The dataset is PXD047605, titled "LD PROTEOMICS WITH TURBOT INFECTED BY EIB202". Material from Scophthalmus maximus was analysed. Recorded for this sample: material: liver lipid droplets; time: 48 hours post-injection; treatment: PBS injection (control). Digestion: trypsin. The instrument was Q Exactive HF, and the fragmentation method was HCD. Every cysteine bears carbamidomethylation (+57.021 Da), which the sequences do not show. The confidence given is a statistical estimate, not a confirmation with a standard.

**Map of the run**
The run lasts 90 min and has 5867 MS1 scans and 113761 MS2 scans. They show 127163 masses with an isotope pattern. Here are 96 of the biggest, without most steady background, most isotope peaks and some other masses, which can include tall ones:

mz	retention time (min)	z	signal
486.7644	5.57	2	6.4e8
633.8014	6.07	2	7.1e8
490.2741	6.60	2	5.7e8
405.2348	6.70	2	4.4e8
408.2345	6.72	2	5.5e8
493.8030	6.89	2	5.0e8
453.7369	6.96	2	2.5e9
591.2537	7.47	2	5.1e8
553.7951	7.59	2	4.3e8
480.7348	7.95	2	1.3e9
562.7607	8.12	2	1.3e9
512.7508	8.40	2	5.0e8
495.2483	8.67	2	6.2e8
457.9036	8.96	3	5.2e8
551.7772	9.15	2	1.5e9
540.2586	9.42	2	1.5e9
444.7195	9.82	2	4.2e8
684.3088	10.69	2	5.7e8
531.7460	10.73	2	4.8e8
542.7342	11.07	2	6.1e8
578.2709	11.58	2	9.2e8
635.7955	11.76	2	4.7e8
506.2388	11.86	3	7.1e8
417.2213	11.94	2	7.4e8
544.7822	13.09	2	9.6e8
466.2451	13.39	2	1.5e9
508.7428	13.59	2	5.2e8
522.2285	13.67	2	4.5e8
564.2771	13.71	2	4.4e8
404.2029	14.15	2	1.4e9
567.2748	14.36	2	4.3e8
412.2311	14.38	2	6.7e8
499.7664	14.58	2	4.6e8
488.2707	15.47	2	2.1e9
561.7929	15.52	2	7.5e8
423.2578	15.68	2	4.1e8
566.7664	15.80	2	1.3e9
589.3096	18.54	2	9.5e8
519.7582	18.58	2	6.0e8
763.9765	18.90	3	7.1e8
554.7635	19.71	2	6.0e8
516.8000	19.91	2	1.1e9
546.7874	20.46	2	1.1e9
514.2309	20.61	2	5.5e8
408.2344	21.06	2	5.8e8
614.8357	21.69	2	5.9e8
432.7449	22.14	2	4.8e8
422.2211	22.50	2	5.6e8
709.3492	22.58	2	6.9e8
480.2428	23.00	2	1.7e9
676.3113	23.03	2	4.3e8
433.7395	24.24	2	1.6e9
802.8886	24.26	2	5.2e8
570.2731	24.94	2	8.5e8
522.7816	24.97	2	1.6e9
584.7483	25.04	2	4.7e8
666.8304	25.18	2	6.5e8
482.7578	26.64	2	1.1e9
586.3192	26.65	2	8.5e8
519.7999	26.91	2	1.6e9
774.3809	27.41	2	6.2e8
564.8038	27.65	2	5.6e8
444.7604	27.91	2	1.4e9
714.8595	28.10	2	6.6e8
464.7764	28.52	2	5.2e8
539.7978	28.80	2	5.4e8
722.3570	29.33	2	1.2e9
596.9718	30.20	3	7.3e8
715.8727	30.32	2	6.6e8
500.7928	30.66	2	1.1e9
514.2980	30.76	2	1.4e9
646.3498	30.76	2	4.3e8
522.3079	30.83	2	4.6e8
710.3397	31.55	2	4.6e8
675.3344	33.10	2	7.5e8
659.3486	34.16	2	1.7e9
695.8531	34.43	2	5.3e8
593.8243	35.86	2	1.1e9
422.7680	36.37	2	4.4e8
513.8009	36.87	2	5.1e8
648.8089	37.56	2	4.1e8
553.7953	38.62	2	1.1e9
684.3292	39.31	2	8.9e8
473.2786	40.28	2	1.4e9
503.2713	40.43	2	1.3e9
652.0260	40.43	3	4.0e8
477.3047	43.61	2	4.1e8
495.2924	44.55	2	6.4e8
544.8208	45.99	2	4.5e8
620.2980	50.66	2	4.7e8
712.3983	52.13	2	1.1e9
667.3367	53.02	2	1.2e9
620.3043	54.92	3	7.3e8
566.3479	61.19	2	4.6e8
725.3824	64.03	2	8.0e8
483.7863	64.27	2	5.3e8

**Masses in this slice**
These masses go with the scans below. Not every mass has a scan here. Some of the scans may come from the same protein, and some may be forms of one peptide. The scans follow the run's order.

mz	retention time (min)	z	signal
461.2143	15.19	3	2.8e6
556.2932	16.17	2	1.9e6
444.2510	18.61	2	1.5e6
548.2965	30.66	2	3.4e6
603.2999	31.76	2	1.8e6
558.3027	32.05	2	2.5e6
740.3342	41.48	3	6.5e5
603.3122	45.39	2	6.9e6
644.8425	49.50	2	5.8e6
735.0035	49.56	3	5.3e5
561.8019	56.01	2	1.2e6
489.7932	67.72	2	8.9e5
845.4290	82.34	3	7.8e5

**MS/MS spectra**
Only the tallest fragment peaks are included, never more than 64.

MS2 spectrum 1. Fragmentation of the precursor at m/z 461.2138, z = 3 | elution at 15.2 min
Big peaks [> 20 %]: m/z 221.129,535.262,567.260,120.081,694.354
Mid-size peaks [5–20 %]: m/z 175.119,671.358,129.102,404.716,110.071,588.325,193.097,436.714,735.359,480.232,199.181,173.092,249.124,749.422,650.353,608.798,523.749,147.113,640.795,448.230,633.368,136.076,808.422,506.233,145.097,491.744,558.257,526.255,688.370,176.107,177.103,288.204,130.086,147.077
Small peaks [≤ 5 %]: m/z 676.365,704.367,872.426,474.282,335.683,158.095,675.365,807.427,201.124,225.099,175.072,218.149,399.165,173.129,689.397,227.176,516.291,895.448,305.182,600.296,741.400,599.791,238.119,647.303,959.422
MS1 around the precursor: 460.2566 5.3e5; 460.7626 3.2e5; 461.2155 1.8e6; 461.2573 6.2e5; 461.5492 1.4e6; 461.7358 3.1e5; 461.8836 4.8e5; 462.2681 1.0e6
Putative peptide: TFSSSHM(ox)NWIR
Confidence in the match: 0.99
Close rivals: -
From: Ig-like domain-containing protein (A0A8D3BZV2)
Marked peaks:
y1	175.119
y2	288.204
y3	474.282
y4	588.325
y5	735.359
y6	872.426
y6²⁺	436.714
y7²⁺	480.232
y8²⁺	523.749
y9²⁺	567.260
y10²⁺	640.795
b2	249.124
y1-NH3	158.095
y6-CH4SO	808.422
y6-CH4SO²⁺	404.716
y7-CH4SO	895.448
y7-CH4SO²⁺	448.230
y8-CH4SO²⁺	491.744
y9-CH4SO²⁺	535.262
y9-H2O²⁺	558.257
y10-CH4SO²⁺	608.798
a2	221.129
SS-CO internal	147.077
SS internal	175.072
SH internal	225.099
SSSH internal	399.165
immonium H	110.071
immonium F	120.081

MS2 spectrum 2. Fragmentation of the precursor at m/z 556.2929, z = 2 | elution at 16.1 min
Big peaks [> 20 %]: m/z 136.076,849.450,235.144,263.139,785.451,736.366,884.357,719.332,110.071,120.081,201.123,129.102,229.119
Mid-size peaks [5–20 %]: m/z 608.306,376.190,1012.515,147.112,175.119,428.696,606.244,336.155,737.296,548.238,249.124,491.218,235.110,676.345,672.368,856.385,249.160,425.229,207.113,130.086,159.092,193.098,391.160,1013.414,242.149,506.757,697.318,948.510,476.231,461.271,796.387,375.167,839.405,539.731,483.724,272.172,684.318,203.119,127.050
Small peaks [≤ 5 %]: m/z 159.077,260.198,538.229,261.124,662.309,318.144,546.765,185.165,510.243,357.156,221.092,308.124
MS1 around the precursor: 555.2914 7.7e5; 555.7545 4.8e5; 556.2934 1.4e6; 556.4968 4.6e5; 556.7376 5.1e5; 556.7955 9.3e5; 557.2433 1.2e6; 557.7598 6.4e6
Putative peptide: VYLQM(ox)NSLK
Confidence in the match: 0.99
Close rivals: -
From: Ig-like domain-containing protein (A0A8D3BZV2)
Marked peaks:
y1	147.112
y2	260.198
y4	461.271
y5	608.306
y6	736.366
y7	849.450
y7²⁺	425.229
y8	1012.515
y8²⁺	506.757
b2	263.139
y1-H2O	129.102
y1-NH3	130.086
y6-CH4SO	672.368
y6-NH3	719.332
y7-CH4SO	785.451
y8-CH4SO	948.510
a2	235.144
SL internal	201.123
LQ internal	242.149
immonium Y	136.076
Probable co-eluting peptide: VEFMDDSNR [z=2] - y1 175.119, b2 229.119, b3 376.190, y4 491.218, y5 606.244, y7 884.357

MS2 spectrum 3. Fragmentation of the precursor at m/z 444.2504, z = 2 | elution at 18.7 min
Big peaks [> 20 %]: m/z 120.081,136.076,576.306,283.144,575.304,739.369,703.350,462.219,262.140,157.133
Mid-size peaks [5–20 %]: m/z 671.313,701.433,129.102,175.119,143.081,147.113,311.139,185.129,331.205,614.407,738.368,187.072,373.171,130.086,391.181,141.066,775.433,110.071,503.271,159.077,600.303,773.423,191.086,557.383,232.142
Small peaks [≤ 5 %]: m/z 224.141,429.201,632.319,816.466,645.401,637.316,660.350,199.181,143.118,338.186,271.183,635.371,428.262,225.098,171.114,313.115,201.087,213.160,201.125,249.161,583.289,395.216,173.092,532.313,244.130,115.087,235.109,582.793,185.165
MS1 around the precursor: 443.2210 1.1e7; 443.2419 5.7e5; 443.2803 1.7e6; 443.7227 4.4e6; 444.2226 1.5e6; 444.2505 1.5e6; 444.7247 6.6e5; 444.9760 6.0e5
Putative peptide: ADSGLLVGR
Confidence in the match: 0.90
Close rivals: -
From: Putative phosphatidylinositol N-acetylglucosaminyltransferase subunit Q (pigq, A0A2U9CTL8)
Marked peaks:
y1	175.119
y2	232.142
y3	331.205
y5	557.383
y6	614.407
y7	701.433
y8	816.466
b2	187.072
b4-H2O	313.115
a2	159.077

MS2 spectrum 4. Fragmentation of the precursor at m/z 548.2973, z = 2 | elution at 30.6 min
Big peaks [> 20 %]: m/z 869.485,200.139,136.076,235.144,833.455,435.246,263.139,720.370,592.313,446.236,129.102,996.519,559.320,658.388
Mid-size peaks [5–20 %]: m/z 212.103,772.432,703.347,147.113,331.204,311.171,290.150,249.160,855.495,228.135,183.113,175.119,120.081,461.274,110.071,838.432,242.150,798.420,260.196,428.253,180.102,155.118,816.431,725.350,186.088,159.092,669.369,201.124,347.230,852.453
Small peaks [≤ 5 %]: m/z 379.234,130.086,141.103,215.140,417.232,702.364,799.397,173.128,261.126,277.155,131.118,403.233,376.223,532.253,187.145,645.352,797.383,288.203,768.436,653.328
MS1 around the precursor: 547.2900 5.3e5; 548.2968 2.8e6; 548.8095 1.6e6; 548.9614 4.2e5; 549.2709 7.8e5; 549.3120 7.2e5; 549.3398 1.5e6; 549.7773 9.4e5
Relative to scan 2, this peptide measures about 15.99 Da lighter. Shared peaks include that scan's b2, y1, y2 and y4. Moved by the same mass, divided by the ion's charge: scan 2's y5 to 592.313, y6 to 720.370, y7 to 833.455, y7²⁺ to 417.232, y8 to 996.519.
Putative peptide: VYLQMNSLK
Confidence in the match: 0.99
Close rivals: -
From: Ig-like domain-containing protein (A0A8D3BZV2)
Marked peaks:
y1	147.113
y2	260.196
y3	347.230
y4	461.274
y5	592.313
y6	720.370
y7	833.455
y7²⁺	417.232
y8	996.519
b2	263.139
b3	376.223
y1-H2O	129.102
y1-NH3	130.086
y6-H2O	702.364
y6-NH3	703.347
y7-NH3	816.431
a2	235.144
SL-CO internal	173.128
SL-H2O internal	183.113
SL internal	201.124
LQ internal	242.150
YL-CO internal	249.160
YL internal	277.155
immonium Y	136.076

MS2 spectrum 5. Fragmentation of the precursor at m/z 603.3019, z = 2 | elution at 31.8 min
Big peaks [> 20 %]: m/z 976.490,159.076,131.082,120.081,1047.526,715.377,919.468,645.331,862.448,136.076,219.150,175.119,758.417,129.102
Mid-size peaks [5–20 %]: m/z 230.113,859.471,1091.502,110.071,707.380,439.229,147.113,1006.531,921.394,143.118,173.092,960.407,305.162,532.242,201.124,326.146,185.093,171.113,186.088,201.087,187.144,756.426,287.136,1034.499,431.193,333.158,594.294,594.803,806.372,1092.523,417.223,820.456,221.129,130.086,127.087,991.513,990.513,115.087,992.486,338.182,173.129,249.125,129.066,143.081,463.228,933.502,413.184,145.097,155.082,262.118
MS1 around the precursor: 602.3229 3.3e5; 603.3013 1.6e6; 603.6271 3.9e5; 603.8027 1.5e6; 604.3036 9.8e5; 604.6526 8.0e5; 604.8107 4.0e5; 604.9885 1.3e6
Putative peptide: SAAGGFIYTYR
Confidence in the match: 0.99
Close rivals: -
From: Splicing factor 3B subunit 3 (sf3b3, A0A2U9BYV5)
Marked peaks:
y1	175.119
y2	338.182
y3	439.229
y5	715.377
y6	862.448
y7	919.468
y8	976.490
y9	1047.526
b2	159.076
b3	230.113
b4	287.136
b5-H2O	326.146
a2	131.082
parent-H2O²⁺	594.294
AA-CO internal	115.087
AG internal	129.066
AA internal	143.081
AGG internal	186.088
GGF internal	262.118
AGGF internal	333.158
immonium F	120.081
immonium Y	136.076
Probable co-eluting peptide: EAFTIIDQNR [z=2] - b2 201.087, y3 417.223, y5 645.331, y6 758.417, y8 1006.531

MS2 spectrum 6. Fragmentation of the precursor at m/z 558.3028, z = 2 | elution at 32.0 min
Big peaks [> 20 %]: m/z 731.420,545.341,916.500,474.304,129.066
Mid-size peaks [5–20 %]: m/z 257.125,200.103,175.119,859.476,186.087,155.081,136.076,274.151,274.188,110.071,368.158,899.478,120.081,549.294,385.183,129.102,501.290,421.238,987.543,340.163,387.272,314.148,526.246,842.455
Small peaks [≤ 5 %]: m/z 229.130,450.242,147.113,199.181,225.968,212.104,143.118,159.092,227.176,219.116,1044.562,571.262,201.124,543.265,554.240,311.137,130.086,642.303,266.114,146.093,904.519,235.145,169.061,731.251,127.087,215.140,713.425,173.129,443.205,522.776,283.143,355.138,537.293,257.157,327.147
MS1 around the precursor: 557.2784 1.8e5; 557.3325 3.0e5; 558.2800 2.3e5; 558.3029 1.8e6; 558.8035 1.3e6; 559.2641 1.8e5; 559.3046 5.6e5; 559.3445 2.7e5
Putative peptide: AGAGQWASIVR
Confidence in the match: 0.99
Close rivals: -
From: Splicing factor 3B subunit 3 (sf3b3, A0A2U9BYV5)
Marked peaks:
y1	175.119
y2	274.188
y3	387.272
y4	474.304
y5	545.341
y6	731.420
y7	859.476
y8	916.500
y9	987.543
y10	1044.562
b2	129.066
b3	200.103
b4	257.125
b5	385.183
b6	571.262
b7	642.303
y7-NH3	842.455
y7-H2O²⁺	421.238
y8-NH3	899.478
y8-NH3²⁺	450.242
b5-NH3	368.158
b6-NH3	554.240
a4	229.130
a6	543.265
parent-H2O²⁺	549.294
SI-CO internal	173.129
GQ internal	186.087
SI internal	201.124
GAGQ internal	314.148
AGQW internal	443.205
immonium W	159.092

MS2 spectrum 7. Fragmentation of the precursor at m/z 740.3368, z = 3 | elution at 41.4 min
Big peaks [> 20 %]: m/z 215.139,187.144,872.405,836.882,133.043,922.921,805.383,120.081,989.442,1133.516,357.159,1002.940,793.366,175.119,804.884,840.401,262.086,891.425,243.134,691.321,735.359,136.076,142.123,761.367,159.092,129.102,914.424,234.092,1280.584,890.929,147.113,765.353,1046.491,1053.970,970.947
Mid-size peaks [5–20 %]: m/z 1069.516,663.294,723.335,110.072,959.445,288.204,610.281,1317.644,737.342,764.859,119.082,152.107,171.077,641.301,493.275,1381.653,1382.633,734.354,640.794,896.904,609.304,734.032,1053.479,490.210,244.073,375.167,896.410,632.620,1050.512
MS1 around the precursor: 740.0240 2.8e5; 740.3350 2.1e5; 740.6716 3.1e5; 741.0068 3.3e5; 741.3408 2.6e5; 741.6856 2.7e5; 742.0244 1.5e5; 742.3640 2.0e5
Against scan 1, the neutral mass is about 837.37 Da heavier. Recurring here: scan 1's y1, y2, y5 and y10²⁺.
Putative peptide: LTCTASGFTFSSSHM(ox)NWIR
Confidence in the match: 0.99
Close rivals: -
From: Ig-like domain-containing protein (A0A8D3BZV2)
Marked peaks:
y1	175.119
y2	288.204
y5	735.359
y6	872.405
y7	959.445
y8	1046.491
y9	1133.516
y10	1280.584
y10²⁺	640.794
y11	1381.653
y12²⁺	764.859
y13²⁺	793.366
y14²⁺	836.882
y16²⁺	922.921
y17²⁺	1002.940
y18²⁺	1053.479
b2	215.139
b3	375.167
b7	691.321
y9-CH4SO	1069.516
y11-CH4SO	1317.644
y13-CH4SO²⁺	761.367
y14-CH4SO²⁺	804.884
y16-CH4SO²⁺	890.929
y16-NH3²⁺	914.424
y17-CH4SO²⁺	970.947
b3-H2O	357.159
a2	187.144
TC-CO internal	234.092
TC-H2O internal	244.073
TC internal	262.086
immonium H	110.072
immonium F	120.081
immonium C(cam)	133.043
immonium W	159.092
y10²⁺ iso1	641.301
y14-CH4SO²⁺ iso1	805.383
y16-CH4SO²⁺ iso1	891.425

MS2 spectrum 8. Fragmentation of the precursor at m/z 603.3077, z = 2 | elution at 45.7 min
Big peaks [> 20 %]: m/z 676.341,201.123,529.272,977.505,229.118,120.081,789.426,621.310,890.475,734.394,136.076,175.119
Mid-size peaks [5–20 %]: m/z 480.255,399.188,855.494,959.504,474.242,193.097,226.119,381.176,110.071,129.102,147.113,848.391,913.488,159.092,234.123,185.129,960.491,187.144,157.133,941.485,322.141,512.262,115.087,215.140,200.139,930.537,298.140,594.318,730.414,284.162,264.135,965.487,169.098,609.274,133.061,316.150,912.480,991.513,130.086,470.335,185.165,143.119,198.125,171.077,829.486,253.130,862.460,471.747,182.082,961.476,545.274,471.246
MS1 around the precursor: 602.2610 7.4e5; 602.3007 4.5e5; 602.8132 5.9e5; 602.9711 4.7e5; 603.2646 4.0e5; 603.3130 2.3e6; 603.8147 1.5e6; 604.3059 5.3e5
Putative peptide: DLSTIFPQER
Confidence in the match: 0.90
Close rivals: -
From: Putative phosphatidylinositol N-acetylglucosaminyltransferase subunit Q (pigq, A0A2U9CTL8)
Marked peaks:
y1	175.119
y4	529.272
y5	676.341
y6	789.426
y7	890.475
y8	977.505
b2	229.118
b3	316.150
y8-H2O²⁺	480.255
b3-H2O	298.140
b4-H2O	399.188
a2	201.123
TI-CO internal	187.144
PQ-CO internal	198.125
TI internal	215.140
PQ internal	226.119
immonium F	120.081

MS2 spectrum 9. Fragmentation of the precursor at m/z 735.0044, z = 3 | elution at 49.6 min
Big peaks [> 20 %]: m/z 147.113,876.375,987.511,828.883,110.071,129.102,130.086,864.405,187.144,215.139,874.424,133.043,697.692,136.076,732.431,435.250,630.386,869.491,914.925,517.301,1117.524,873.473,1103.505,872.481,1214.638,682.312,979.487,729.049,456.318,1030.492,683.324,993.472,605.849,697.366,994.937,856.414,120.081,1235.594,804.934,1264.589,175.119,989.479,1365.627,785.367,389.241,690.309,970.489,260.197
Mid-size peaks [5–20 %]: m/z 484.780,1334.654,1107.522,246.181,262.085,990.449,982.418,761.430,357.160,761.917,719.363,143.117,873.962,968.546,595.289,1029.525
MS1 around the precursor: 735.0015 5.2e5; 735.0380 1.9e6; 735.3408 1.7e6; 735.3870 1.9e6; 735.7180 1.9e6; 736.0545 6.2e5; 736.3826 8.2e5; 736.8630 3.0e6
Relative to scan 7, this peptide measures about 16.00 Da lighter. Recurring here: that scan's b2 and y1. Moved by the same mass: that scan's y5 to 719.363, y6 to 856.414, y8 to 1030.492, y9 to 1117.524, y10 to 1264.589.
Putative peptide: LTCTASGFTFSSSHMNWIR
Confidence in the match: 0.99
Close rivals: -
From: Ig-like domain-containing protein (A0A8D3BZV2)
Marked peaks:
y1	175.119
y5	719.363
y6	856.414
y8	1030.492
y9	1117.524
y10	1264.589
y11	1365.627
y11²⁺	683.324
y13²⁺	785.367
y14²⁺	828.883
y15²⁺	864.405
y16²⁺	914.925
y17²⁺	994.937
b2	215.139
b3-H2O	357.160
a2	187.144
immonium H	110.071
immonium F	120.081
immonium C(cam)	133.043
Probable co-eluting peptide: APQETYADIGGLDNQIQEIK [z=3] - y1 147.113, y2 260.197, y3 389.241, y4 517.301, y5 630.386, b6 690.309, y7 872.481, b8 876.375, y8 987.511, b11 1103.505, y11 1214.638

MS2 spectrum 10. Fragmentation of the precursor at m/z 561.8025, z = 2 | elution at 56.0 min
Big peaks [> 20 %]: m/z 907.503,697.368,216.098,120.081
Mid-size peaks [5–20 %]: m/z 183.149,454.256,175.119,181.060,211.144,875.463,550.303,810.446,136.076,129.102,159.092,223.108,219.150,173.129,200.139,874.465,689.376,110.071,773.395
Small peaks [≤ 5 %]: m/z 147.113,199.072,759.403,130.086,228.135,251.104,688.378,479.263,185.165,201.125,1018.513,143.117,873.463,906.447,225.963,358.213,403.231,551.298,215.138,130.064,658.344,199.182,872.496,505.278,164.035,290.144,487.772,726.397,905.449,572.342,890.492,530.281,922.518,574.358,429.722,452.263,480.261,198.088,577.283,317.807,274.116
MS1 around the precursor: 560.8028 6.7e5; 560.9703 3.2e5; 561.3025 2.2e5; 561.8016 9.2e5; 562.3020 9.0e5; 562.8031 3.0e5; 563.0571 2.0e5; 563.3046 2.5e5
Putative peptide: SQPLFFLDR
Confidence in the match: 0.99
Close rivals: -
From: Putative phosphatidylinositol N-acetylglucosaminyltransferase subunit Q (pigq, A0A2U9CTL8)
Marked peaks:
y1	175.119
y2	290.144
y3	403.231
y4	550.303
y5	697.368
y6	810.446
y7	907.503
y7²⁺	454.256
b2	216.098
b2-H2O	198.088
b2-NH3	199.072
PL-CO internal	183.149
PL internal	211.144
PLF internal	358.213
PLFF internal	505.278
immonium F	120.081

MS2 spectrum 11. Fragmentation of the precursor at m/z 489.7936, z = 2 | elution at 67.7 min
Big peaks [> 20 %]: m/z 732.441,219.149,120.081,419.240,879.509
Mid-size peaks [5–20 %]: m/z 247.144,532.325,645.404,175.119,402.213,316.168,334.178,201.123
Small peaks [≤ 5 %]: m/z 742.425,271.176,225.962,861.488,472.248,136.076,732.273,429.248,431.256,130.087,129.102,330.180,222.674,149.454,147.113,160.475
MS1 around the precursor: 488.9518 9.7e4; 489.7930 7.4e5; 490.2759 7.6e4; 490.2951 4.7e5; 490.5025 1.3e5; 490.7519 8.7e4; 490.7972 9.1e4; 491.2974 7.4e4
Putative peptide: VFSLLPFR
Confidence in the match: 0.99
Close rivals: -
From: Putative phosphatidylinositol N-acetylglucosaminyltransferase subunit Q (pigq, A0A2U9CTL8)
Marked peaks:
y1	175.119
y3	419.240
y4	532.325
y5	645.404
y6	732.441
y7	879.509
b2	247.144
b3	334.178
y3-NH3	402.213
y7-H2O²⁺	431.256
b3-H2O	316.168
b4-H2O	429.248
a2	219.149
SL internal	201.123
immonium F	120.081

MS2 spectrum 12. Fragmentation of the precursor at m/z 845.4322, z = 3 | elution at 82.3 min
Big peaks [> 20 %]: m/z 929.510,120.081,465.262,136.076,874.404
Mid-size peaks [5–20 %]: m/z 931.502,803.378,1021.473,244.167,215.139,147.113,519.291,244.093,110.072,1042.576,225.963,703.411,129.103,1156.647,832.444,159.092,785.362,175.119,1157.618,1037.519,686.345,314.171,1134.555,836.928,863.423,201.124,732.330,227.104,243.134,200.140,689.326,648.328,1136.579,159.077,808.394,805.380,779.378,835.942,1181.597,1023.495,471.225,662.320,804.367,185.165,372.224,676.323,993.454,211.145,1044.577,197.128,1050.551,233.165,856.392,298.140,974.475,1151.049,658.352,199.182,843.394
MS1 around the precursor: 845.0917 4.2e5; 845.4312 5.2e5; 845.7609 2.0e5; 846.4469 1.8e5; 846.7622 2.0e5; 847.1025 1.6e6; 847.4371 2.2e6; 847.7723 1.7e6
Putative peptide: ELAAEM(ox)AAAFLNENLPEAIFGAPK via the M+1 peak
Confidence in the match: 0.85
Close rivals: ELAAEM(ox)AAAFLNEN(deam)LPEAIFGAPK (prob. 0.10)
From: Splicing factor 3B subunit 3 (sf3b3, A0A2U9BYV5)
Marked peaks for the leading candidate:
y1	147.113
y2	244.167
y4	372.224
y5	519.291
y7	703.411
y8	832.444
y9	929.510
y9²⁺	465.262
y10	1042.576
y11	1156.647
b2	243.134
b3	314.171
b7	732.330
b9	874.404
b10	1021.473
b11	1134.555
y1-H2O	129.103
b8-H2O	785.362
b9-H2O	856.392
a2	215.139
LP internal	211.145
PE internal	227.104
NE internal	244.093
PEA internal	298.140
immonium F	120.081

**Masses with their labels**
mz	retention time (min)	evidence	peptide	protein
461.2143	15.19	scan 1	TFSSSHM(ox)NWIR	Ig-like domain-containing protein (A0A8D3BZV2)
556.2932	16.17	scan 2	VYLQM(ox)NSLK	Ig-like domain-containing protein (A0A8D3BZV2)
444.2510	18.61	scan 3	ADSGLLVGR	pigq
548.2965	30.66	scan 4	VYLQMNSLK	Ig-like domain-containing protein (A0A8D3BZV2)
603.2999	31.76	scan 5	SAAGGFIYTYR	sf3b3
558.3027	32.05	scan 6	AGAGQWASIVR	sf3b3
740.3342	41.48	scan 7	LTCTASGFTFSSSHM(ox)NWIR	Ig-like domain-containing protein (A0A8D3BZV2)
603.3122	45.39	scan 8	DLSTIFPQER	pigq
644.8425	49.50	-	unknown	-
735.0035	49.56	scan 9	LTCTASGFTFSSSHMNWIR	Ig-like domain-containing protein (A0A8D3BZV2)
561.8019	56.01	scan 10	SQPLFFLDR	pigq
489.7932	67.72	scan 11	VFSLLPFR	pigq
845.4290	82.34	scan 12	ELAAEM(ox)AAAFLNENLPEAIFGAPK via the M+1 peak	sf3b3

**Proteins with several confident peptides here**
- Scans 1, 2, 4, 7 and 9: 3 peptides of Ig-like domain-containing protein (A0A8D3BZV2). These scans cover residues 37-55 and 96-104 of its 148 residues.
- Scans 3, 8, 10 and 11: 4 peptides of Putative phosphatidylinositol N-acetylglucosaminyltransferase subunit Q (pigq, A0A2U9CTL8). These scans cover residues 14-22, 82-91, 183-191 and 242-249 of its 592 residues.
- Scans 5, 6 and 12: 3 peptides of Splicing factor 3B subunit 3 (sf3b3, A0A2U9BYV5). These scans cover residues 833-867 and 919-929 of its 1217 residues.